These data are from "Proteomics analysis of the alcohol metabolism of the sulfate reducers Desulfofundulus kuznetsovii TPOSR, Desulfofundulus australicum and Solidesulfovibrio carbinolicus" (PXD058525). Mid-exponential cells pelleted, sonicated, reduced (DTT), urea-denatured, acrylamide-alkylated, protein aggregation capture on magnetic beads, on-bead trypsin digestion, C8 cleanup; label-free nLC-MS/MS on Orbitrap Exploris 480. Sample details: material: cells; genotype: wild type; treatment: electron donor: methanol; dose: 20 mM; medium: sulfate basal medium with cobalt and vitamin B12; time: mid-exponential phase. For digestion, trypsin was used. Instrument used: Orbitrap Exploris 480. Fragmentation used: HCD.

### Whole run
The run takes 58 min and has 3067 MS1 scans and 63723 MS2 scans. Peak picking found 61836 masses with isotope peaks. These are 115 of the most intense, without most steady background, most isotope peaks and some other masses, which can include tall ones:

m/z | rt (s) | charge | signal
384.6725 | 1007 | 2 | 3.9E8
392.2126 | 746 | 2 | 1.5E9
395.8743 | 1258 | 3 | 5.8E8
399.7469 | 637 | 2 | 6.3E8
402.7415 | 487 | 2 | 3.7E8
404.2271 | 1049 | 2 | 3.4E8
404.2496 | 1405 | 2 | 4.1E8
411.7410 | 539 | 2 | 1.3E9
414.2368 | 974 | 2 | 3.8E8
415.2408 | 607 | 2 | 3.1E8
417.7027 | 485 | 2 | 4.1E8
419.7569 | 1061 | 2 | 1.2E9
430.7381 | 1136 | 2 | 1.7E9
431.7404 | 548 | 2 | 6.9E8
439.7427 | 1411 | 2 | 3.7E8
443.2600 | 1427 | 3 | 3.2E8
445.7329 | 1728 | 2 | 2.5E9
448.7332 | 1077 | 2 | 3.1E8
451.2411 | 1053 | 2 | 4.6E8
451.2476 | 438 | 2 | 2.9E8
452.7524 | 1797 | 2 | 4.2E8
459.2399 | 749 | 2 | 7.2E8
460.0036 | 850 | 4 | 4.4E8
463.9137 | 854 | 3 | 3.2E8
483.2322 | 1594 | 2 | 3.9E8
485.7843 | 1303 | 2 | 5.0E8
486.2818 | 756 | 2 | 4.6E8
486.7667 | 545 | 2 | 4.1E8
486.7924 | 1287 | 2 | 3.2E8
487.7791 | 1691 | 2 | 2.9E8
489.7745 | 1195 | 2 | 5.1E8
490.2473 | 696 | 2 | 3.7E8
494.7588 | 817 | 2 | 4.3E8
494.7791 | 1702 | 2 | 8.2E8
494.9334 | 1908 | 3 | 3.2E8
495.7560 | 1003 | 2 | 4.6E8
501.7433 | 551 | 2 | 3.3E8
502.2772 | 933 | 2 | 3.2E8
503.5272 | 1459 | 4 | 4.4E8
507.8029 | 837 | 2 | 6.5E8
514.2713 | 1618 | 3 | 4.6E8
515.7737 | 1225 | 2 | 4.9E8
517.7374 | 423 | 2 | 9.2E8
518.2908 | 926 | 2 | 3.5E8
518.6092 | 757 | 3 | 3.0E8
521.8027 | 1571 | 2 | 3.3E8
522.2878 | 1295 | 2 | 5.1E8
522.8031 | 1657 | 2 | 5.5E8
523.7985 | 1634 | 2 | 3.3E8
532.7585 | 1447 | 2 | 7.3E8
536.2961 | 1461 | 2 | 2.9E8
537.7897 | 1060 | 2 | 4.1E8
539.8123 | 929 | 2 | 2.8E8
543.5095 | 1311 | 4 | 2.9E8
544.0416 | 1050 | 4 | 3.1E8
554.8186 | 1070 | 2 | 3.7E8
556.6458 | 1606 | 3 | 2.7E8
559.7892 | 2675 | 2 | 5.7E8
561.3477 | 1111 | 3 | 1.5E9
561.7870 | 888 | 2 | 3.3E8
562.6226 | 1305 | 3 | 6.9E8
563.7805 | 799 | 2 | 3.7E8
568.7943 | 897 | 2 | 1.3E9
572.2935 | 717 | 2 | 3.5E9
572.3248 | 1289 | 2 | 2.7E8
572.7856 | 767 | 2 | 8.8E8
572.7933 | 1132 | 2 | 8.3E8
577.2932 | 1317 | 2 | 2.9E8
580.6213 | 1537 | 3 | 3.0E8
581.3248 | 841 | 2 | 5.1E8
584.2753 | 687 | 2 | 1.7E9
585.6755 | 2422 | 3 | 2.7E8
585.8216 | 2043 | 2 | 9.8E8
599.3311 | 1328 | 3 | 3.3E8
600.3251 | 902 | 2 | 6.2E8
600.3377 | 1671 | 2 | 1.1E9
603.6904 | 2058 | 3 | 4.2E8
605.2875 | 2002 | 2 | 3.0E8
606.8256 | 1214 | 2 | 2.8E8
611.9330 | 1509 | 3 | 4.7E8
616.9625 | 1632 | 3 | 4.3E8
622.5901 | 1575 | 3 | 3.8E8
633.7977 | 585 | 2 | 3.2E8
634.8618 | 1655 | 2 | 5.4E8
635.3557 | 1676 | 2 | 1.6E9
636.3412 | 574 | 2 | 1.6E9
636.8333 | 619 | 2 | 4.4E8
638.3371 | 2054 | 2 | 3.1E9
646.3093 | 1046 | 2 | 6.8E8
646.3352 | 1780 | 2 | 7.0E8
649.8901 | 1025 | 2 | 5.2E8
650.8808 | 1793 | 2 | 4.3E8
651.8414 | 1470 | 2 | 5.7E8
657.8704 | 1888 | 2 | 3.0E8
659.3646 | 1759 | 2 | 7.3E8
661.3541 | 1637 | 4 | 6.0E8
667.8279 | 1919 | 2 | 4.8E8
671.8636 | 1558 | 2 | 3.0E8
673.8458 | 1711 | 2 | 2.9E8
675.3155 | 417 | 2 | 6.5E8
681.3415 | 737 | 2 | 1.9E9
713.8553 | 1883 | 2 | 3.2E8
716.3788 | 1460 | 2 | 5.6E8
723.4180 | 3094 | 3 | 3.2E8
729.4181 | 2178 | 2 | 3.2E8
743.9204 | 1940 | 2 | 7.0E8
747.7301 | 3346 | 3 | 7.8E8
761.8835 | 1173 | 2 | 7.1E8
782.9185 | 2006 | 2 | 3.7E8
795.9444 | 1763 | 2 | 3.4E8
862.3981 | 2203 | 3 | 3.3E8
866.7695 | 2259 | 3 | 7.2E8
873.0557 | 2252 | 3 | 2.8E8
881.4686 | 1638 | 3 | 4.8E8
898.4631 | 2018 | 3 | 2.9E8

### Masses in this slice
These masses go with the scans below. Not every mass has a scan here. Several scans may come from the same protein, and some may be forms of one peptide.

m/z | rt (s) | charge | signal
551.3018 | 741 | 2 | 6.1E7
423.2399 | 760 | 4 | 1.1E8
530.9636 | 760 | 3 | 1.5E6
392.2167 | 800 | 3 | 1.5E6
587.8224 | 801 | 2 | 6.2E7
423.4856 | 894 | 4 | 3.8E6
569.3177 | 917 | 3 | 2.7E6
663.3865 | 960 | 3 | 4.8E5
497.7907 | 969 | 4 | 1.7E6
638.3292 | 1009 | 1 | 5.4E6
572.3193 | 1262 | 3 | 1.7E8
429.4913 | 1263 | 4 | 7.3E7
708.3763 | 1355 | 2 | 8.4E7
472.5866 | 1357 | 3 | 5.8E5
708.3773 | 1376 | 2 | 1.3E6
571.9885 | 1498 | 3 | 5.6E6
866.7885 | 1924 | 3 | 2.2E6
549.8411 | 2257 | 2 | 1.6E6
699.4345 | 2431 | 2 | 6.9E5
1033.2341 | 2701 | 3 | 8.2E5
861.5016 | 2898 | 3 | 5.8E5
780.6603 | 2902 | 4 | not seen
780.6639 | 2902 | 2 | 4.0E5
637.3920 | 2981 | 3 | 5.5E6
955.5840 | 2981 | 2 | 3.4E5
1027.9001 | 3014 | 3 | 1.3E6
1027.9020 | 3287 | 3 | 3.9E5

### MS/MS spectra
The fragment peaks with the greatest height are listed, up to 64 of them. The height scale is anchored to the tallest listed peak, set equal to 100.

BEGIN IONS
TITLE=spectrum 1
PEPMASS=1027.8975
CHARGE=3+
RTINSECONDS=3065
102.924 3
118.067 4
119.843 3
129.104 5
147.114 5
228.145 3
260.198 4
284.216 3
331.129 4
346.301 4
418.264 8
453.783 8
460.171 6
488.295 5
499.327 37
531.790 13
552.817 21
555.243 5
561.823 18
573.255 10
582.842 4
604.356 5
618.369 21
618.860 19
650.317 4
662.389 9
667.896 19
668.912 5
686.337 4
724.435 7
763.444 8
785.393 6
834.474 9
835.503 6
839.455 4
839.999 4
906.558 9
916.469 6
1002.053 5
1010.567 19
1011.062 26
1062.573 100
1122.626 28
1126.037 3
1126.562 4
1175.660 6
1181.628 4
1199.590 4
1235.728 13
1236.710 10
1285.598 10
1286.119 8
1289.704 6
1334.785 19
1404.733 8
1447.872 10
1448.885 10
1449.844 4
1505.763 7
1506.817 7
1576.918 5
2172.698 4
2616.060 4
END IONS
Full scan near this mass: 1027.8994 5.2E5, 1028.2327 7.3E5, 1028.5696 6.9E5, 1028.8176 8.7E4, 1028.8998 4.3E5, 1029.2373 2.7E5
Annotation:
  147.114 y1
  260.198 y2
  499.327 y5
  662.389 y6
  763.444 y7
  834.474 y8
  1062.573 y10
  531.790 y10^2
  1175.660 y11
  1289.704 y12
  1404.733 y13
  1505.763 y14
  228.145 b2
  418.264 b8^2
  906.558 b9
  453.783 b9^2
  1122.626 b11
  561.823 b11^2
  1235.728 b12
  618.369 b12^2
  1334.785 b13
  667.896 b13^2
  1447.872 b14
  724.435 b14^2
  1576.918 b15
  1010.567 b19^2
  129.104 y1-18
  488.295 b10-18^2
  552.817 b11-18^2
  1002.053 b19-17^2
  331.129 int. TDN
  460.171 int. ETDN
  1011.062 b19^2 iso1
  1448.885 b14 iso1
Likeliest peptide: ARPIVANLASEIVIETDNLPMATYPAAIK, probability 99%
Protein: Heat resistance protein YfdX1 (C3Y92_06055, A0A4P6HIE6, Solidesulfovibrio carbinolicus)

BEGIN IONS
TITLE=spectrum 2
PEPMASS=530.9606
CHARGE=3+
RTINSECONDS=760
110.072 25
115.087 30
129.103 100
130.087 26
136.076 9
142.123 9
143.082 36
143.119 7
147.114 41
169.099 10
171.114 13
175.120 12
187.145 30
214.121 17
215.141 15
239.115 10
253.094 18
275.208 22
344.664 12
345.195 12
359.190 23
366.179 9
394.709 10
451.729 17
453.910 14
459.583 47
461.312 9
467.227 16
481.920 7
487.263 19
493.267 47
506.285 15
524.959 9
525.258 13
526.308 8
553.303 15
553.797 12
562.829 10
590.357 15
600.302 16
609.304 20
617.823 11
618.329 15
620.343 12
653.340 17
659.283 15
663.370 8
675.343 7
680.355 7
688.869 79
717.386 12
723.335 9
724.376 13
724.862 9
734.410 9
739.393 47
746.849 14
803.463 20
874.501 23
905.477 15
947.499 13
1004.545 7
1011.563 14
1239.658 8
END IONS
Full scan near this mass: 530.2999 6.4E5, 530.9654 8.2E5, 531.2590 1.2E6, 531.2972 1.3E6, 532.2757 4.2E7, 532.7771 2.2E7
Annotation:
  147.114 y1
  275.208 y2
  461.312 y4
  590.357 y5
  803.463 y7
  874.501 y8
  1011.563 y9
  506.285 y9^2
  562.829 y10^2
  1239.658 y11
  620.343 y11^2
  688.869 y12^2
  459.583 y12^3
  739.393 y13^2
  493.267 y13^3
  215.141 b2
  467.227 b4
  359.190 b6^2
  394.709 b7^2
  451.729 b8^2
  609.304 b11^2
  129.103 y1-18
  130.087 y1-17
  680.355 y12-17^2
  600.302 b11-18^2
  187.145 a2
  524.959 p-18^3
  214.121 int. NV
  239.115 int. TH
  253.094 int. HD
  366.179 int. HDI
  110.072 immonium H
Likeliest peptide: ITHDIHANVESVKK, probability 99%
Protein: Heat resistance protein YfdX1 (C3Y92_06055, A0A4P6HIE6, Solidesulfovibrio carbinolicus)

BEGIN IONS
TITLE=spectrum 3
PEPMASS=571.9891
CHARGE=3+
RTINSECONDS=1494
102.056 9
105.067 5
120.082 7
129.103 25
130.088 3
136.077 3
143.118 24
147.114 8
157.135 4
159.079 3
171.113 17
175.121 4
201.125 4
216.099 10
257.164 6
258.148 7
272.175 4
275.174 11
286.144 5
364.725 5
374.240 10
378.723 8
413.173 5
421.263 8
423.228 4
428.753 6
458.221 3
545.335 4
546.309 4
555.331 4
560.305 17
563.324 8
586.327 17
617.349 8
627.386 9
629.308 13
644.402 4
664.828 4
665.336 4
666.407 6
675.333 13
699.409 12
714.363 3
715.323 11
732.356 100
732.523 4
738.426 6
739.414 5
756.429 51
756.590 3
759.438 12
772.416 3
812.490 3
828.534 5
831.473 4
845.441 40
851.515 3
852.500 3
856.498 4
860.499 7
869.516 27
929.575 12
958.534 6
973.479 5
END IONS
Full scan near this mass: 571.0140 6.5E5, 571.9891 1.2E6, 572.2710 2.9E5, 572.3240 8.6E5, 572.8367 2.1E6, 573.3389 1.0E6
Annotation:
  147.114 y1
  275.174 y2
  374.240 y3
  560.305 y5
  675.333 y6
  732.356 y7
  845.441 y8
  423.228 y8^2
  958.534 y9
  772.416 y14^2
  171.113 b2
  627.386 b6
  756.429 b7
  378.723 b7^2
  869.516 b8
  129.103 y1-18
  130.088 y1-17
  257.164 y2-18
  258.148 y2-17
  715.323 y7-17
  738.426 b7-18
  739.414 b7-17
  851.515 b8-18
  852.500 b8-17
  143.118 a2
  201.125 int. LS
  216.099 int. SQ
  102.056 immonium E
Likeliest peptide: AVKLSQELLGDGEVQK, probability 99%
Protein: Heat resistance protein YfdX1 (C3Y92_06055, A0A4P6HIE6, Solidesulfovibrio carbinolicus)

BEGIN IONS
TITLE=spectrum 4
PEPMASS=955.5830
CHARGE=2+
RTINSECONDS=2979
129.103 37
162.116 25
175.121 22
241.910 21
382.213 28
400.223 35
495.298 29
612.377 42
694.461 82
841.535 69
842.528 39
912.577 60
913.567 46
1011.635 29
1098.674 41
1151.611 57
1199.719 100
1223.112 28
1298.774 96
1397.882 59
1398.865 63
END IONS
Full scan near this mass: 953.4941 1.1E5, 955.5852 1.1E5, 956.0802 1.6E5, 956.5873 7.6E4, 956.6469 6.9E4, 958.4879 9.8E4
Annotation:
  175.121 y1
  694.461 y6
  841.535 y7
  912.577 y8
  1011.635 y9
  1098.674 y10
  1199.719 y11
  1298.774 y12
  1397.882 y13
  400.223 b4
  612.377 b6
  382.213 b4-18
  495.298 b5-18
Likeliest peptide: ALNTLVVTSVAFPLPVLR, probability 99%
Protein: Heat resistance protein YfdX1 (C3Y92_06055, A0A4P6HIE6, Solidesulfovibrio carbinolicus)

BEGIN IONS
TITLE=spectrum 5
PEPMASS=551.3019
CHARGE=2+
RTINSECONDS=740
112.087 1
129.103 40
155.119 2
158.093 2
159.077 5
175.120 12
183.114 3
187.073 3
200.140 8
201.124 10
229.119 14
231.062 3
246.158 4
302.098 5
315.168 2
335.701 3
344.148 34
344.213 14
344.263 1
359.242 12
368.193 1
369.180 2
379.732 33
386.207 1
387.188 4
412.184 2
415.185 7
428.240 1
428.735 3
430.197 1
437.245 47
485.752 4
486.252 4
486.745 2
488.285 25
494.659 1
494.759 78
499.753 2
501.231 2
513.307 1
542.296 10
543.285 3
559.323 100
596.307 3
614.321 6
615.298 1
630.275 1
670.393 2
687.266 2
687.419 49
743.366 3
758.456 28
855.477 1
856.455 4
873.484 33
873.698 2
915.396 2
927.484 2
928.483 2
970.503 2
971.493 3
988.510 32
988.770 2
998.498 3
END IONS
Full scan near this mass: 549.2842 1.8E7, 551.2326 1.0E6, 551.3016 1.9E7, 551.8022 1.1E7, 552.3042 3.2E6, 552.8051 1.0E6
Annotation:
  175.120 y1
  246.158 y2
  359.242 y3
  488.285 y4
  559.323 y5
  687.419 y6
  344.213 y6^2
  758.456 y7
  379.732 y7^2
  873.484 y8
  437.245 y8^2
  988.510 y9
  494.759 y9^2
  229.119 b2
  344.148 b3
  415.185 b4
  543.285 b5
  614.321 b6
  743.366 b7
  927.484 b9
  158.093 y1-17
  670.393 y6-17
  335.701 y6-17^2
  855.477 y8-18
  428.240 y8-18^2
  428.735 y8-17^2
  970.503 y9-18
  971.493 y9-17
  485.752 y9-18^2
  596.307 b6-18
  201.124 a2
  387.188 a4
  542.296 p-18^2
  159.077 int. DA-28
  187.073 int. DA
  200.140 int. AK
  231.062 int. DD
  302.098 int. DDA
  315.168 int. DAK
  386.207 int. DAKA
  430.197 int. DDAK
  112.087 immonium R-17
  486.252 y9-18^2 iso1
  928.483 b9 iso1
Likeliest peptide: IDDAKAELAR, probability 99%
Protein: Heat resistance protein YfdX1 (C3Y92_06055, A0A4P6HIE6, Solidesulfovibrio carbinolicus)

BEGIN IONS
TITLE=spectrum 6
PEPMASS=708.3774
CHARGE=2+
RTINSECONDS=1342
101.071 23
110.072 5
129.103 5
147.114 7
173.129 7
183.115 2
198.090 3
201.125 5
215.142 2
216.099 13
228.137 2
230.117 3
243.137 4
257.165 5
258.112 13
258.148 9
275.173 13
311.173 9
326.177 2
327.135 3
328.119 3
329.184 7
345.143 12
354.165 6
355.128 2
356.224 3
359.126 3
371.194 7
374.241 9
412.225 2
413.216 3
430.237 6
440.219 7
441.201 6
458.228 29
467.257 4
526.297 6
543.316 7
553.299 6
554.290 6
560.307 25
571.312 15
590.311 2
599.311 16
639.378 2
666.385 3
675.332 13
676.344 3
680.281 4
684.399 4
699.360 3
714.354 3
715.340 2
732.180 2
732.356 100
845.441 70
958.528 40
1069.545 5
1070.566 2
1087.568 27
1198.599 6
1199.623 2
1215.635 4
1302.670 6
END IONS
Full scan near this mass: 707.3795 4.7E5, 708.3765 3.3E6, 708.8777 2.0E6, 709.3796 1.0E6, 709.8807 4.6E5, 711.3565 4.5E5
Relative to scan 3, the neutral mass is about 298.21 Da lighter. The peaks in common include that scan's y1, y2, y3, y5, y6, y7, y8 and y9. Moved by the same mass: scan 3's b6 to 329.184 (b3 here), b7 to 458.228 (b4 here), b8 to 571.312 (b5 here).
Annotation:
  147.114 y1
  275.173 y2
  374.241 y3
  560.307 y5
  675.332 y6
  732.356 y7
  845.441 y8
  958.528 y9
  1087.568 y10
  1215.635 y11
  1302.670 y12
  201.125 b2
  329.184 b3
  458.228 b4
  571.312 b5
  684.399 b6
  129.103 y1-18
  257.165 y2-18
  258.148 y2-17
  714.354 y7-18
  1198.599 y11-17
  599.311 y11-18^2
  183.115 b2-18
  311.173 b3-18
  440.219 b4-18
  441.201 b4-17
  553.299 b5-18
  554.290 b5-17
  666.385 b6-18
  173.129 a2
  543.316 a5
  198.090 int. SQ-18
  215.142 int. EL-28
  216.099 int. SQ
  228.137 int. VQ
  230.117 int. QE-28
  243.137 int. EL
  258.112 int. QE
  327.135 int. SQE-18
  345.143 int. SQE
  371.194 int. QEL
  101.071 immonium Q
Likeliest peptide: LSQELLGDGEVQK, probability 99%
Protein: Heat resistance protein YfdX1 (C3Y92_06055, A0A4P6HIE6, Solidesulfovibrio carbinolicus)

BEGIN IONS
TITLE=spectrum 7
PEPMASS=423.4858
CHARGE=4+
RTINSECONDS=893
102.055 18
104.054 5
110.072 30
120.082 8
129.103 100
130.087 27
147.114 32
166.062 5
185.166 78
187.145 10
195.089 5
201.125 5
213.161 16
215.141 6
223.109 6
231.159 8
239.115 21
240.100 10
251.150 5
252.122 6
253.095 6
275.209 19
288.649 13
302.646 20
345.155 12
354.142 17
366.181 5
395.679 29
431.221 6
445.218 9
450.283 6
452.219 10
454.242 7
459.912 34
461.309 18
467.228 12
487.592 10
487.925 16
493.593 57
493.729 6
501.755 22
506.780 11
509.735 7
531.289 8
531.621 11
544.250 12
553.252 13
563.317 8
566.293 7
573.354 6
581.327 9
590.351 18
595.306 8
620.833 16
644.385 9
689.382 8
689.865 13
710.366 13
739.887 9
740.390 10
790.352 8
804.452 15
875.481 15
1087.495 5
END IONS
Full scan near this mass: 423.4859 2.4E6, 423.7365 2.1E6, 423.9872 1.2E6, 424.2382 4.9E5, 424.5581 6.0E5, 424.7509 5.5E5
Compared with scan 2, the neutral mass is about 100.05 Da heavier. Recurring here: that scan's y1, y2, y4 and y5. Shifted by that mass, divided by the ion's charge: that scan's b8^2 to 501.755 (b9^2 here).
Annotation:
  147.114 y1
  275.209 y2
  461.309 y4
  231.159 y4^2
  590.351 y5
  804.452 y7
  875.481 y8
  506.780 y9^2
  563.317 y10^2
  620.833 y11^2
  459.912 y12^3
  739.887 y13^2
  493.593 y13^3
  531.289 y14^3
  213.161 b2
  566.293 b5
  501.755 b9^2
  129.103 y1-18
  130.087 y1-17
  185.166 a2
  187.145 int. IT-28
  215.141 int. IT
  239.115 int. TH
  251.150 int. IH
  253.095 int. HD
  354.142 int. THD
  366.181 int. HDI
  467.228 int. ITHD
  102.055 immonium E
  110.072 immonium H
  531.621 y14^3 iso1
  740.390 y13^2 iso1
Likeliest peptide: VITHDIHAN[+0.9840]VESVKK, probability 99%
Protein: Heat resistance protein YfdX1 (C3Y92_06055, A0A4P6HIE6, Solidesulfovibrio carbinolicus)

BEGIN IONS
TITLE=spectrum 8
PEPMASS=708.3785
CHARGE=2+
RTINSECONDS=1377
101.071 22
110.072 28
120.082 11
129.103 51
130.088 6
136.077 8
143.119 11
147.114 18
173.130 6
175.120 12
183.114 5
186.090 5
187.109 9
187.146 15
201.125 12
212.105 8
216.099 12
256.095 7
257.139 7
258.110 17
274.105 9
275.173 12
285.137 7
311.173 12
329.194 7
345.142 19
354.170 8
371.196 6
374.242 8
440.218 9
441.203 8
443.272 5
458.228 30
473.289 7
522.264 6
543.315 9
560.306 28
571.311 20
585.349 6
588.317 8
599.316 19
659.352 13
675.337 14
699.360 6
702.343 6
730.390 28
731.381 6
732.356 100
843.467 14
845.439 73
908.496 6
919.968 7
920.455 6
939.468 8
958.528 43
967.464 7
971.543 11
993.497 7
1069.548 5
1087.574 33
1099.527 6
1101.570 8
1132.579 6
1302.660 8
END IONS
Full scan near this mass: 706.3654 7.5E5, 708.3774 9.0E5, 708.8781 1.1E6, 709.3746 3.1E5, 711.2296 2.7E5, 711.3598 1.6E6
The same precursor as scan 6. Shared peaks include scan 6's y3, y5, y6, y7, y8, y9, y10 and y12.
Annotation:
  147.114 y1
  275.173 y2
  374.242 y3
  560.306 y5
  675.337 y6
  732.356 y7
  845.439 y8
  958.528 y9
  1087.574 y10
  1302.660 y12
  201.125 b2
  458.228 b4
  571.311 b5
  129.103 y1-18
  130.088 y1-17
  1069.548 y10-18
  599.316 y11-18^2
  183.114 b2-18
  311.173 b3-18
  440.218 b4-18
  441.203 b4-17
  173.130 a2
  543.315 a5
  216.099 int. SQ
  258.110 int. QE
  345.142 int. SQE
  371.196 int. QEL
  101.071 immonium Q
Likeliest peptide: LSQELLGDGEVQK, probability 99%
Protein: Heat resistance protein YfdX1 (C3Y92_06055, A0A4P6HIE6, Solidesulfovibrio carbinolicus)

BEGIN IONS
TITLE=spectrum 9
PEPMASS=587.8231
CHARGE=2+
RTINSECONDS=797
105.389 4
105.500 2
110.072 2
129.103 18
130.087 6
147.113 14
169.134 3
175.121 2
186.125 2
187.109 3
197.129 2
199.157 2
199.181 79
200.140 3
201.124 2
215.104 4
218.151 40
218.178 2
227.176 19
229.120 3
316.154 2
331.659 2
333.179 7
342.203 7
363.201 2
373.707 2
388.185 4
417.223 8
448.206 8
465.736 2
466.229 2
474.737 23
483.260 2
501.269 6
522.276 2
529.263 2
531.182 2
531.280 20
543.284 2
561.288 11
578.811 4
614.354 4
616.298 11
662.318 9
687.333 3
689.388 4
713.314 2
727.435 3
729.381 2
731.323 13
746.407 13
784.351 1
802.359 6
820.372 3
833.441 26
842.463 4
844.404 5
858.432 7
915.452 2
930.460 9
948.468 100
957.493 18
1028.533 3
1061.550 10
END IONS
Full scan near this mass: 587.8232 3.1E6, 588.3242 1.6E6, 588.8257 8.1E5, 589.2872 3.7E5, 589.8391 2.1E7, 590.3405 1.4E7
Annotation:
  147.113 y1
  218.151 y2
  333.179 y3
  448.206 y4
  561.288 y5
  689.388 y6
  746.407 y7
  373.707 y7^2
  833.441 y8
  417.223 y8^2
  948.468 y9
  474.737 y9^2
  1061.550 y10
  531.280 y10^2
  227.176 b2
  342.203 b3
  614.354 b6
  727.435 b7
  842.463 b8
  957.493 b9
  1028.533 b10
  129.103 y1-18
  130.087 y1-17
  200.140 y2-18
  201.124 y2-17
  316.154 y3-17
  543.284 y5-18
  729.381 y7-17
  930.460 y9-18
  465.736 y9-18^2
  466.229 y9-17^2
  522.276 y10-18^2
  199.181 a2
  578.811 p-18^2
  186.125 int. GK
  229.120 int. ID
  388.185 int. DSGK
Likeliest peptide: LIDSGKIDDAK, probability 99%
Protein: Heat resistance protein YfdX1 (C3Y92_06055, A0A4P6HIE6, Solidesulfovibrio carbinolicus)

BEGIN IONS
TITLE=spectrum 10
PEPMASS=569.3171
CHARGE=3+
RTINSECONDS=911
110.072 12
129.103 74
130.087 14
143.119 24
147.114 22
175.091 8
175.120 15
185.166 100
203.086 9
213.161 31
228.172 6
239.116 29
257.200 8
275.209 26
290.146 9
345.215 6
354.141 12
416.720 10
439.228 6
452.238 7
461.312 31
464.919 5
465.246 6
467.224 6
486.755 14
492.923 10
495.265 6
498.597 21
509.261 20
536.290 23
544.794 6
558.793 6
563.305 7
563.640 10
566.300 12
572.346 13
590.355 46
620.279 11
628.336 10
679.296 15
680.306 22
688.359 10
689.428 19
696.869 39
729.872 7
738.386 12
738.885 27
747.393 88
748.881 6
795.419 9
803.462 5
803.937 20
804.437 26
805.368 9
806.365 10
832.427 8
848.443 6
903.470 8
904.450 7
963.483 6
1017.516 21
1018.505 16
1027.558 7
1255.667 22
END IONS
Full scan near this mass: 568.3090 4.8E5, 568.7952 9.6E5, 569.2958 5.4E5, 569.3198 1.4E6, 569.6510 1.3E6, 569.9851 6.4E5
Relative to scan 7, the neutral mass is about 15.02 Da heavier. Recurring here: scan 7's b2, b5, y1, y2, y4 and y5. Shifted by that mass, divided by the ion's charge: scan 7's b9^2 to 509.261, y11^2 to 628.336, y13^2 to 747.393, y13^3 to 498.597, y14^3 to 536.290.
Annotation:
  147.114 y1
  275.209 y2
  461.312 y4
  590.355 y5
  689.428 y6
  345.215 y6^2
  803.462 y7
  1027.558 y9
  1255.667 y11
  628.336 y11^2
  696.869 y12^2
  747.393 y13^2
  498.597 y13^3
  803.937 y14^2
  536.290 y14^3
  213.161 b2
  566.300 b5
  832.427 b7
  416.720 b7^2
  903.470 b8
  452.238 b8^2
  1017.516 b9
  509.261 b9^2
  558.793 b10^2
  129.103 y1-18
  130.087 y1-17
  257.200 y2-18
  572.346 y5-18
  688.359 y12-17^2
  738.386 y13-18^2
  738.885 y13-17^2
  795.419 y14-17^2
  185.166 a2
  804.437 a7
  563.305 p-18^3
  563.640 p-17^3
  228.172 int. VK
  239.116 int. TH
  354.141 int. THD
  467.224 int. ITHD
  110.072 immonium H
Likeliest peptide: VITHDIH[+15.9949]ANVESVKK, probability 90%
Protein: Heat resistance protein YfdX1 (C3Y92_06055, A0A4P6HIE6, Solidesulfovibrio carbinolicus)

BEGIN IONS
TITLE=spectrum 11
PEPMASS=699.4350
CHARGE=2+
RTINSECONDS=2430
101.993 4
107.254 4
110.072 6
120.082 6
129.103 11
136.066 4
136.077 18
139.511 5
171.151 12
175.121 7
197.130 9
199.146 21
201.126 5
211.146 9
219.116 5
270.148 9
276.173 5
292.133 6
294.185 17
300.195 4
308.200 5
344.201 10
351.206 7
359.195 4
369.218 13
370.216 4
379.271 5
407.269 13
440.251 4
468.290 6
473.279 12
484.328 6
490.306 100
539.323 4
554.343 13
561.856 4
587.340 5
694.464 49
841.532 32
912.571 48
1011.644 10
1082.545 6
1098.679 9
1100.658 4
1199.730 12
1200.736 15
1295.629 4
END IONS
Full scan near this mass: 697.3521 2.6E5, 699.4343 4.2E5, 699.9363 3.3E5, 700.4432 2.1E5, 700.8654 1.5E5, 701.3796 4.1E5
Relative to scan 4, the neutral mass is about 512.30 Da lighter. Recurring here: scan 4's y1, y6, y7, y8, y9, y10 and y11.
Annotation:
  175.121 y1
  484.328 y4
  694.464 y6
  841.532 y7
  912.571 y8
  1011.644 y9
  1098.679 y10
  1199.730 y11
  199.146 b2
  300.195 b3
  369.218 b4-18
  468.290 b5-18
  539.323 b6-18
  171.151 a2
  197.130 int. PV
  201.126 int. VT
  211.146 int. PL
  219.116 int. AF
  308.200 int. PLP
  359.195 int. TSVA
  407.269 int. PLPV
  120.082 immonium F
  1200.736 y11 iso1
Likeliest peptide: VVTSVAFPLPVLR, probability 99%
Protein: Heat resistance protein YfdX1 (C3Y92_06055, A0A4P6HIE6, Solidesulfovibrio carbinolicus)

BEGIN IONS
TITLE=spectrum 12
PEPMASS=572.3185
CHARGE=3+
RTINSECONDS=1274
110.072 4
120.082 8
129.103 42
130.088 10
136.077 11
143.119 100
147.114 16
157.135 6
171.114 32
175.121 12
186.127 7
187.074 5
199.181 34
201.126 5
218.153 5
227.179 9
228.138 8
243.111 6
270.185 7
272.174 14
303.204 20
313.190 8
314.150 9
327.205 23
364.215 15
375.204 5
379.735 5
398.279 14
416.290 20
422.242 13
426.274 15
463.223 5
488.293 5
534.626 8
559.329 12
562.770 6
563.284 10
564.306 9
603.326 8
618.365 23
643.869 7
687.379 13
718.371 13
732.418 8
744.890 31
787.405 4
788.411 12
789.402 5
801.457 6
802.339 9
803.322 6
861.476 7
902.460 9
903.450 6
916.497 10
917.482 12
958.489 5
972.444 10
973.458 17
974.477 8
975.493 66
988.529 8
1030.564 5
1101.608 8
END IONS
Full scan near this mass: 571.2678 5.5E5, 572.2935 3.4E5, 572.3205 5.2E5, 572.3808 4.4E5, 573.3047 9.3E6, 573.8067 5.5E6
Compared with scan 9, this peptide measures about 540.30 Da heavier. Recurring here: scan 9's b2. Moved by the same mass, divided by the ion's charge: that scan's y4 to 988.529 (y9 here), y5 to 1101.608 (y10 here), y7^2 to 643.869 (y12^2 here), y8^2 to 687.379 (y13^2 here), y9^2 to 744.890 (y14^2 here).
Annotation:
  175.121 y1
  488.293 y4
  559.329 y5
  379.735 y7^2
  988.529 y9
  1101.608 y10
  643.869 y12^2
  687.379 y13^2
  744.890 y14^2
  534.626 y15^3
  227.179 b2
  199.181 a2
Likeliest peptide: LIDSGKIDDAKAELAR, probability 99%
Protein: Heat resistance protein YfdX1 (C3Y92_06055, A0A4P6HIE6, Solidesulfovibrio carbinolicus)

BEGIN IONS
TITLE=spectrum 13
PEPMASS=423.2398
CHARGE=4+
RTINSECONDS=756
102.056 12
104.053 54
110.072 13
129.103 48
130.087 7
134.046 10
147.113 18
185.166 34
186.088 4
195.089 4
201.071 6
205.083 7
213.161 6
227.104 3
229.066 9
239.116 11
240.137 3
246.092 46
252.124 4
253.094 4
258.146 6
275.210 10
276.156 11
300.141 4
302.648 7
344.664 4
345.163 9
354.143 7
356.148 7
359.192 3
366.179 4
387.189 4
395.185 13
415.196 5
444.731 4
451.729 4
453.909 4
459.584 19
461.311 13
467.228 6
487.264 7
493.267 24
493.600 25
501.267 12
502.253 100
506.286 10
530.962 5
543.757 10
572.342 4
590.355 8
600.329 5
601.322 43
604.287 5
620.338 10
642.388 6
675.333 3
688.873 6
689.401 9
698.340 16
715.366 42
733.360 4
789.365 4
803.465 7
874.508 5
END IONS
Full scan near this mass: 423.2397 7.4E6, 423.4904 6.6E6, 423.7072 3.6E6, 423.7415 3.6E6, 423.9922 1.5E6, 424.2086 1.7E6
Relative to scan 7, this peptide measures about 0.98 Da lighter. The peaks in common include that scan's b2, y1, y2, y4 and y5. Shifted by that mass, divided by the ion's charge: that scan's b9^2 to 501.267, y7 to 803.465, y8 to 874.508, y9^2 to 506.286, y11^2 to 620.338.
Annotation:
  147.113 y1
  275.210 y2
  461.311 y4
  590.355 y5
  803.465 y7
  874.508 y8
  506.286 y9^2
  620.338 y11^2
  688.873 y12^2
  459.584 y12^3
  493.267 y13^3
  530.962 y14^3
  213.161 b2
  501.267 b9^2
  129.103 y1-18
  130.087 y1-17
  572.342 y5-18
  185.166 a2
  354.143 int. THD
  366.179 int. HDI
  467.228 int. ITHD
  102.056 immonium E
  110.072 immonium H
  493.600 y13^3 iso1
Likeliest peptide: VITHDIHANVESVKK, probability 99%
Protein: Heat resistance protein YfdX1 (C3Y92_06055, A0A4P6HIE6, Solidesulfovibrio carbinolicus)
Likely interfering peptide: MNVPEEK, 2+, precursor 423.71. Ions: b2 246.092, y2 276.156, b3 345.163, y4 502.253, y5 601.322, y6 715.366

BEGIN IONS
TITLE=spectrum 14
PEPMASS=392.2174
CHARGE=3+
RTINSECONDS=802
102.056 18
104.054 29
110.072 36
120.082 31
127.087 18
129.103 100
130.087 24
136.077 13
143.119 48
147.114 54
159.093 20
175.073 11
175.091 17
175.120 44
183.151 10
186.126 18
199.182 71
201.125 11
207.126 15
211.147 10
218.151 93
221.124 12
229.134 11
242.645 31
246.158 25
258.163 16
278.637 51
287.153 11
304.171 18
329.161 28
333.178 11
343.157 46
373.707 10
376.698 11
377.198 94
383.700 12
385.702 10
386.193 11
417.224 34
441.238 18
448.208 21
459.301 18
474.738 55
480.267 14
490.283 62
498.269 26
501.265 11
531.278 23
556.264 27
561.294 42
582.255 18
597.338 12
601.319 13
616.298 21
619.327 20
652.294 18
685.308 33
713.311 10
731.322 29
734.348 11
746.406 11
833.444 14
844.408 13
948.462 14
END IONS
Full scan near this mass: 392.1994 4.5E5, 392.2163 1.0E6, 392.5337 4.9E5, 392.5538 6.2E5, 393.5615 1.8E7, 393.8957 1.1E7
Same neutral mass as scan 9, at another charge and at about the same time. Recurring here: scan 9's y5, y7, y7^2, y8, y8^2, y9, y9^2 and y10^2.
Annotation:
  147.114 y1
  218.151 y2
  333.178 y3
  448.208 y4
  561.294 y5
  746.406 y7
  373.707 y7^2
  833.444 y8
  417.224 y8^2
  948.462 y9
  474.738 y9^2
  531.278 y10^2
  129.103 y1-18
  130.087 y1-17
  201.125 y2-17
  199.182 a2
Likeliest peptide: LIDSGKIDDAK, probability 99%
Protein: Heat resistance protein YfdX1 (C3Y92_06055, A0A4P6HIE6, Solidesulfovibrio carbinolicus)
Likely interfering peptide: FRHDELMAR, 3+, precursor 392.20. Ions: y1 175.120, y2 246.158, y3 377.198, b3 441.238, y4 490.283, b4 556.264, y5 619.327, b5 685.308

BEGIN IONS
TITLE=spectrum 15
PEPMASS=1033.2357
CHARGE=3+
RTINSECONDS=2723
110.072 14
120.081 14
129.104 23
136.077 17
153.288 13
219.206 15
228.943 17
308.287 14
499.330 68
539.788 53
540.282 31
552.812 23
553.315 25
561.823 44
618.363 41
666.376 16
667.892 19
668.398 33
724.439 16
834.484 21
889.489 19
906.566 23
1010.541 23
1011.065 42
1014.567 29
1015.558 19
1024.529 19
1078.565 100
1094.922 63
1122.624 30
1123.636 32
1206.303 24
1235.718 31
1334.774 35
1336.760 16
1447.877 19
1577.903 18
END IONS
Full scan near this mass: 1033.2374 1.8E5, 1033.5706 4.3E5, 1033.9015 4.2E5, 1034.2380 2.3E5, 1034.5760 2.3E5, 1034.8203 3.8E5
Against scan 1, this peptide measures about 16.01 Da heavier. Shared peaks include that scan's b12, b12^2, b13, b13^2, b14, b14^2, y5 and y8. Shifted by that mass, divided by the ion's charge: scan 1's y10 to 1078.565, y10^2 to 539.788.
Annotation:
  499.330 y5
  834.484 y8
  1078.565 y10
  539.788 y10^2
  906.566 b9
  1122.624 b11
  561.823 b11^2
  1235.718 b12
  618.363 b12^2
  1334.774 b13
  667.892 b13^2
  1447.877 b14
  724.439 b14^2
  1010.541 b19^2
  129.104 y1-18
  1014.567 y10-64
  552.812 b11-18^2
  553.315 b11-17^2
  136.077 immonium Y
  1123.636 b11 iso1
Likeliest peptide: ARPIVANLASEIVIETDNLPM[+15.9949]ATYPAAIK, probability 90%
Protein: Heat resistance protein YfdX1 (C3Y92_06055, A0A4P6HIE6, Solidesulfovibrio carbinolicus)

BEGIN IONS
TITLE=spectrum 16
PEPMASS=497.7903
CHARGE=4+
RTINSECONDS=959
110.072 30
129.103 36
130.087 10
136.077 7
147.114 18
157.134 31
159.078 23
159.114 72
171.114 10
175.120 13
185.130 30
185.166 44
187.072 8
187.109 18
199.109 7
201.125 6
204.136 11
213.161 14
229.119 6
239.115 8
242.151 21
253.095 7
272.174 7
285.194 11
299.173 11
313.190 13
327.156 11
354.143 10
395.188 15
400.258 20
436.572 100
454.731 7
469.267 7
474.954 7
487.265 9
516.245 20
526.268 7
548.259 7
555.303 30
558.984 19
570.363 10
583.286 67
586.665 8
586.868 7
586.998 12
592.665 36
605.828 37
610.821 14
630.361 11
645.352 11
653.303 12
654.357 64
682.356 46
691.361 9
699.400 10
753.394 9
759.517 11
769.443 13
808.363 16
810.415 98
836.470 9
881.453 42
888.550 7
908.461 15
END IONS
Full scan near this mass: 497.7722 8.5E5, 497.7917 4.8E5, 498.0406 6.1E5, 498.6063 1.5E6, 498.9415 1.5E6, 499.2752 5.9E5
Relative to scan 13, the neutral mass is about 298.20 Da heavier. Recurring here: scan 13's b2 and y1. Shifted by that mass, divided by the ion's charge: that scan's y4 to 759.517 (y7 here), y5 to 888.550 (y8 here), y11^2 to 769.443 (y14^2 here), y12^3 to 558.984 (y15^3 here), y13^3 to 592.665 (y16^3 here).
Annotation:
  147.114 y1
  159.114 y3^2
  759.517 y7
  888.550 y8
  474.954 y13^3
  769.443 y14^2
  558.984 y15^3
  592.665 y16^3
  630.361 y17^3
  213.161 b2
  836.470 b15^2
  129.103 y1-18
  130.087 y1-17
  185.166 a2
  354.143 int. THD
  110.072 immonium H
Likeliest peptide: VITHDIHANVESVKKAVK, probability 99%
Protein: Heat resistance protein YfdX1 (C3Y92_06055, A0A4P6HIE6, Solidesulfovibrio carbinolicus)

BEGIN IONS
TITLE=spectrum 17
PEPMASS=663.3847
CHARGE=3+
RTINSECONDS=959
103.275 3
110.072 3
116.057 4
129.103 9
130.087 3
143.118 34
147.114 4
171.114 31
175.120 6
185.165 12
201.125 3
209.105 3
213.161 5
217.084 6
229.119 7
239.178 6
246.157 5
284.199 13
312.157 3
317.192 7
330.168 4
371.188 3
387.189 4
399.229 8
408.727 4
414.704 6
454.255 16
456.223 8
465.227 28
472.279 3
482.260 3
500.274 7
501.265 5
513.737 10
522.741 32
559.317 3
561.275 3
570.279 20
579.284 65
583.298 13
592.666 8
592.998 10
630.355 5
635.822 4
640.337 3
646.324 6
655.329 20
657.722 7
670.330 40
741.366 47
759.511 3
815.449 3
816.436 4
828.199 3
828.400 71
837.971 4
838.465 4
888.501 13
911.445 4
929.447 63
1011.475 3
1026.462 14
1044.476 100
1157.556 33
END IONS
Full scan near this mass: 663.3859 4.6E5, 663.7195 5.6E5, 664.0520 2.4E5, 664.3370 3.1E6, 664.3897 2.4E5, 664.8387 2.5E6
Same neutral mass as scan 16, in a different charge state and at about the same time. Recurring here: that scan's b2, y1, y7 and y16^3.
Annotation:
  147.114 y1
  759.511 y7
  837.971 y15^2
  888.501 y16^2
  592.666 y16^3
  213.161 b2
  816.436 b7
  408.727 b7^2
  501.265 b9^2
  129.103 y1-18
  130.087 y1-17
  185.165 a2
  657.722 p-17^3
  110.072 immonium H
  592.998 y16^3 iso1
  838.465 y15^2 iso1
Likeliest peptide: VITHDIHANVESVKKAVK, probability 90%
Protein: Heat resistance protein YfdX1 (C3Y92_06055, A0A4P6HIE6, Solidesulfovibrio carbinolicus)
Likely interfering peptide: GLLDTSASEHAAR, 2+, precursor 664.34. Ions: b2 171.114, y1 175.120, y2 246.157, b3 284.199, b4 399.229, y4 454.255, b5 500.274, y5 583.298, y6 670.330, y7 741.366, y8 828.400, y9 929.447, b10 1011.475, y10 1044.476, y11 1157.556

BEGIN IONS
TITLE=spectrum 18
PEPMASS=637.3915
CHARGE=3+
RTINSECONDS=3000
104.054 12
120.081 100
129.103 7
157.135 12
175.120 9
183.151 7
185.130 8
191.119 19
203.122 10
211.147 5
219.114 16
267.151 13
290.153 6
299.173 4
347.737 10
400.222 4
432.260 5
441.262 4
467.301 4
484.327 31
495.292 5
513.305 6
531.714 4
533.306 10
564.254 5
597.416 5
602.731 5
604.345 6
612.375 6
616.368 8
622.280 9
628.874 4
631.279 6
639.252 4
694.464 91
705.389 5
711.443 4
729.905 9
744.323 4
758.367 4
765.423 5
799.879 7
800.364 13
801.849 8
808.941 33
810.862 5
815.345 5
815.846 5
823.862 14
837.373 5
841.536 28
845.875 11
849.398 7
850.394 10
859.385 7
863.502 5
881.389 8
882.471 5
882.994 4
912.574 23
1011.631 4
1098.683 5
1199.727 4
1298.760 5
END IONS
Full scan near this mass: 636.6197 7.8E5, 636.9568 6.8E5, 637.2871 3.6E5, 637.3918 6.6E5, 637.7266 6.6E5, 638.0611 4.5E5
Same neutral mass as scan 4, in a different charge state and at about the same time. Shared peaks include that scan's b6, y1, y6, y7, y8, y9, y10 and y11.
Annotation:
  175.120 y1
  484.327 y4
  597.416 y5
  694.464 y6
  347.737 y6^2
  841.536 y7
  912.574 y8
  1011.631 y9
  1098.683 y10
  1199.727 y11
  185.130 b2
  299.173 b3
  400.222 b4
  513.305 b5
  612.375 b6
  711.443 b7
  467.301 y4-17
  495.292 b5-18
  157.135 a2
  183.151 int. PL-28
  191.119 int. AF-28
  211.147 int. PL
  219.114 int. AF
  120.081 immonium F
Likeliest peptide: ALNTLVVTSVAFPLPVLR, probability 99%
Protein: Heat resistance protein YfdX1 (C3Y92_06055, A0A4P6HIE6, Solidesulfovibrio carbinolicus)

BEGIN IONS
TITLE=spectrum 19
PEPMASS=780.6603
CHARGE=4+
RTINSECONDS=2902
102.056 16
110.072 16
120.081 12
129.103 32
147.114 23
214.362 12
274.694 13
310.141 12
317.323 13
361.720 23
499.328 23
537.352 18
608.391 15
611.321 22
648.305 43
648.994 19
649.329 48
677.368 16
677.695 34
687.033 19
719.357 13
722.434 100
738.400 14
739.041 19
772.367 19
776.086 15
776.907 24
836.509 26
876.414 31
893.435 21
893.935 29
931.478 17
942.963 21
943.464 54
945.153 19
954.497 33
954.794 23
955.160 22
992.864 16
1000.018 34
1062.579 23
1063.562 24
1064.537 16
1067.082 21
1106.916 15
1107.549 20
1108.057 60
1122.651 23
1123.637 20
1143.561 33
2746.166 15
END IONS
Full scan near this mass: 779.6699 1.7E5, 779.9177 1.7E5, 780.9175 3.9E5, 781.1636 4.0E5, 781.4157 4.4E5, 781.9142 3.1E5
Annotation:
  147.114 y1
  499.328 y5
  1062.579 y10
  772.367 y14^2
  893.435 y16^2
  942.963 y17^2
  1107.549 y20^2
  537.352 b5
  608.391 b6
  722.434 b7
  361.720 b7^2
  1122.651 b11
  129.103 y1-18
  102.056 immonium E
  893.935 y16^2 iso1
Likeliest peptide: ARPIVANLASEIVIETDNLPMATYPAAIK plus a calcium ion in place of two protons (+37.947 Da), site not determined, probability 40%
Protein: Heat resistance protein YfdX1 (C3Y92_06055, A0A4P6HIE6, Solidesulfovibrio carbinolicus), if the peptide is right

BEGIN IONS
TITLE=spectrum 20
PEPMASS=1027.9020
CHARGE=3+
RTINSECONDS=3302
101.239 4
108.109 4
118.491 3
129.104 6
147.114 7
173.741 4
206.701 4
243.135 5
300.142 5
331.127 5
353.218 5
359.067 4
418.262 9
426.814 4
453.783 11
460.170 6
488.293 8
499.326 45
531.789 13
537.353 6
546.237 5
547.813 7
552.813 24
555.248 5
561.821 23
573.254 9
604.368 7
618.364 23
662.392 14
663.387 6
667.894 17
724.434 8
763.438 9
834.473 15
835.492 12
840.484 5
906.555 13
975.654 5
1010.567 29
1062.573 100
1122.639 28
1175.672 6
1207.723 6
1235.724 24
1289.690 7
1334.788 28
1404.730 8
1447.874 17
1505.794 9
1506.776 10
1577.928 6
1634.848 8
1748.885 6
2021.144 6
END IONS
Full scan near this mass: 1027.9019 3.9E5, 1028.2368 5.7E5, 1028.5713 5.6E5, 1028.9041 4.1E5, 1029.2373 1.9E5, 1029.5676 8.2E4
The same precursor as scan 1, but 4 min later. Shared peaks include scan 1's y7, y8, y10, y10^2, y11, y12, y13 and y14.
Annotation:
  147.114 y1
  499.326 y5
  662.392 y6
  763.438 y7
  834.473 y8
  1062.573 y10
  531.789 y10^2
  1175.672 y11
  1289.690 y12
  1404.730 y13
  1505.794 y14
  1634.848 y15
  537.353 b5
  418.262 b8^2
  906.555 b9
  453.783 b9^2
  1122.639 b11
  561.821 b11^2
  1235.724 b12
  618.364 b12^2
  1334.788 b13
  667.894 b13^2
  1447.874 b14
  724.434 b14^2
  1010.567 b19^2
  129.104 y1-18
  488.293 b10-18^2
  552.813 b11-18^2
  1207.723 a12
  243.135 int. EI
  300.142 int. PMA
  331.127 int. TDN
  353.218 int. PAAI
  460.170 int. ETDN
Likeliest peptide: ARPIVANLASEIVIETDNLPMATYPAAIK, probability 99%
Protein: Heat resistance protein YfdX1 (C3Y92_06055, A0A4P6HIE6, Solidesulfovibrio carbinolicus)

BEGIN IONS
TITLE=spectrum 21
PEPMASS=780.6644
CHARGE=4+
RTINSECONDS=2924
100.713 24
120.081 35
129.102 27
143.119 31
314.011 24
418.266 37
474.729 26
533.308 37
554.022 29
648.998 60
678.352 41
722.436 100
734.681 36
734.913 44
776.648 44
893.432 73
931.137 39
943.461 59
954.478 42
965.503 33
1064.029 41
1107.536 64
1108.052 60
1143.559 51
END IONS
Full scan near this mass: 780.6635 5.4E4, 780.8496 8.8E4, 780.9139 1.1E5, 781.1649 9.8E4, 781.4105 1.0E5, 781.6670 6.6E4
Annotation:
  965.503 y9
  893.432 y16^2
  1064.029 y19^2
  1107.536 y20^2
  722.436 b7
  418.266 b8^2
  1143.559 b21^2
  129.102 y1-18
Likeliest peptide: ARPIVANLASEIVIETDNLPMATYPAAIK and a calcium ion in place of two protons (+37.947 Da), position not fixed by the fragments, probability 40%
Protein: Heat resistance protein YfdX1 (C3Y92_06055, A0A4P6HIE6, Solidesulfovibrio carbinolicus), if the peptide is right

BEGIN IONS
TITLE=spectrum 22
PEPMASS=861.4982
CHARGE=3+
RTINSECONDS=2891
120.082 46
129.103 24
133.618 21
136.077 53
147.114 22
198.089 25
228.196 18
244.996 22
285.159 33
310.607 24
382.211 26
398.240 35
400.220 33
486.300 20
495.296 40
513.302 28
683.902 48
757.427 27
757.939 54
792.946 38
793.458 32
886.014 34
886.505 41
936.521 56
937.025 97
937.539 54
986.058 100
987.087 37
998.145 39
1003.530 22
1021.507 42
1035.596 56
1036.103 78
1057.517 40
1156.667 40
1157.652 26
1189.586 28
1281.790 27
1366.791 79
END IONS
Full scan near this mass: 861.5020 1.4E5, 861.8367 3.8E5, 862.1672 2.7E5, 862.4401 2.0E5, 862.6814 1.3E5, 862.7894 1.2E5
Against scan 18, the neutral mass is about 672.32 Da heavier. Recurring here: that scan's b4 and b5. Moved by the same mass, divided by the ion's charge: scan 18's y4 to 1156.667 (y11 here), y6 to 1366.791 (y13 here), y6^2 to 683.902 (y13^2 here).
Annotation:
  147.114 y1
  1156.667 y11
  1366.791 y13
  683.902 y13^2
  757.427 y14^2
  792.946 y15^2
  886.014 y17^2
  936.521 y18^2
  986.058 y19^2
  1035.596 y20^2
  400.220 b4
  513.302 b5
  129.103 y1-18
  382.211 b4-18
  495.296 b5-18
  120.082 immonium F
  937.025 y18^2 iso1
  1036.103 y20^2 iso1
Likeliest peptide: ALNTLVVTSVAFPLPVLRAEAAMAK, probability 90%
Protein: Heat resistance protein YfdX1 (C3Y92_06055, A0A4P6HIE6, Solidesulfovibrio carbinolicus)

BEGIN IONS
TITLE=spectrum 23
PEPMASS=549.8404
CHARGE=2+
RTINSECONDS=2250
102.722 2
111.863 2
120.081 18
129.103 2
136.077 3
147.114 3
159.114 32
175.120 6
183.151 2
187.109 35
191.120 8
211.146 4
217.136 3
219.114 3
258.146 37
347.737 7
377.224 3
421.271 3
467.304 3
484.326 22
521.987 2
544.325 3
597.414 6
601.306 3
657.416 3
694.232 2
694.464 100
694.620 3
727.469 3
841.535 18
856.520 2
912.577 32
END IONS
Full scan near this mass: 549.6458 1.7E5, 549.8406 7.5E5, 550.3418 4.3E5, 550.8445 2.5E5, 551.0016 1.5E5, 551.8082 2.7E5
Against scan 11, the neutral mass is about 299.19 Da lighter. The peaks in common include that scan's y1, y4, y6, y7 and y8.
Annotation:
  175.120 y1
  484.326 y4
  597.414 y5
  694.464 y6
  347.737 y6^2
  841.535 y7
  421.271 y7^2
  912.577 y8
  187.109 b2
  258.146 b3
  467.304 y4-17
  159.114 a2
  183.151 int. PL-28
  191.120 int. AF-28
  211.146 int. PL
  219.114 int. AF
  120.081 immonium F
Likeliest peptide: SVAFPLPVLR, probability 99%
Protein: Heat resistance protein YfdX1 (C3Y92_06055, A0A4P6HIE6, Solidesulfovibrio carbinolicus)

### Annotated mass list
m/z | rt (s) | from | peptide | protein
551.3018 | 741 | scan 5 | IDDAKAELAR | Heat resistance protein YfdX1 (A0A4P6HIE6)
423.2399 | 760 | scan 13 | VITHDIHANVESVKK | Heat resistance protein YfdX1 (A0A4P6HIE6)
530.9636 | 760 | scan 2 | ITHDIHANVESVKK | Heat resistance protein YfdX1 (A0A4P6HIE6)
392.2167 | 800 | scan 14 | LIDSGKIDDAK | Heat resistance protein YfdX1 (A0A4P6HIE6)
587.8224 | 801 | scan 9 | LIDSGKIDDAK | Heat resistance protein YfdX1 (A0A4P6HIE6)
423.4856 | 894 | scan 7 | VITHDIHAN[+0.9840]VESVKK | Heat resistance protein YfdX1 (A0A4P6HIE6)
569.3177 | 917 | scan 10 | VITHDIH[+15.9949]ANVESVKK | Heat resistance protein YfdX1 (A0A4P6HIE6)
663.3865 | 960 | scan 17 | VITHDIHANVESVKKAVK | Heat resistance protein YfdX1 (A0A4P6HIE6)
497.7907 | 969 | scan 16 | VITHDIHANVESVKKAVK | Heat resistance protein YfdX1 (A0A4P6HIE6)
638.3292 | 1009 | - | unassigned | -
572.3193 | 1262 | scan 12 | LIDSGKIDDAKAELAR | Heat resistance protein YfdX1 (A0A4P6HIE6)
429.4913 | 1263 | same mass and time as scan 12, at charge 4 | LIDSGKIDDAKAELAR | Heat resistance protein YfdX1 (A0A4P6HIE6)
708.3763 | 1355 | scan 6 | LSQELLGDGEVQK | Heat resistance protein YfdX1 (A0A4P6HIE6)
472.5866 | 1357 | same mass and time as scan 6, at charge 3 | LSQELLGDGEVQK | Heat resistance protein YfdX1 (A0A4P6HIE6)
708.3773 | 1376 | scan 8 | LSQELLGDGEVQK | Heat resistance protein YfdX1 (A0A4P6HIE6)
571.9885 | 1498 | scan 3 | AVKLSQELLGDGEVQK | Heat resistance protein YfdX1 (A0A4P6HIE6)
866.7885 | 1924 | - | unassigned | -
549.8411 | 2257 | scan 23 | SVAFPLPVLR | Heat resistance protein YfdX1 (A0A4P6HIE6)
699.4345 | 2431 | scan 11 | VVTSVAFPLPVLR | Heat resistance protein YfdX1 (A0A4P6HIE6)
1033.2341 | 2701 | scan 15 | ARPIVANLASEIVIETDNLPM[+15.9949]ATYPAAIK | Heat resistance protein YfdX1 (A0A4P6HIE6)
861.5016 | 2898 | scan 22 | ALNTLVVTSVAFPLPVLRAEAAMAK | Heat resistance protein YfdX1 (A0A4P6HIE6)
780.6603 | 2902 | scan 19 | ARPIVANLASEIVIETDNLPMATYPAAIK with a calcium ion in place of two protons (+37.947 Da); the site is not settled (only a guess) | Heat resistance protein YfdX1 (A0A4P6HIE6), if the peptide is right
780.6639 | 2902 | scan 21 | ARPIVANLASEIVIETDNLPMATYPAAIK with a calcium ion in place of two protons (+37.947 Da) (unlocalised) (only a guess) | Heat resistance protein YfdX1 (A0A4P6HIE6), if the peptide is right
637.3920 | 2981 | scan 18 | ALNTLVVTSVAFPLPVLR | Heat resistance protein YfdX1 (A0A4P6HIE6)
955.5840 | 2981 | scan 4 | ALNTLVVTSVAFPLPVLR | Heat resistance protein YfdX1 (A0A4P6HIE6)
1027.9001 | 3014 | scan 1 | ARPIVANLASEIVIETDNLPMATYPAAIK | Heat resistance protein YfdX1 (A0A4P6HIE6)
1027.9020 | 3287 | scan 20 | ARPIVANLASEIVIETDNLPMATYPAAIK | Heat resistance protein YfdX1 (A0A4P6HIE6)

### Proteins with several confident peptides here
- Scans 1, 2, 3, 4, 5, 6, 7, 8, 9, 10, 11, 12, 13, 14, 15, 16, 17, 18, 20, 22 and 23: 13 peptides of Heat resistance protein YfdX1 (C3Y92_06055, A0A4P6HIE6, Solidesulfovibrio carbinolicus). These scans cover residues 122-181 and 186-226 of its 304 residues. Scans 19 and 21 may belong here too.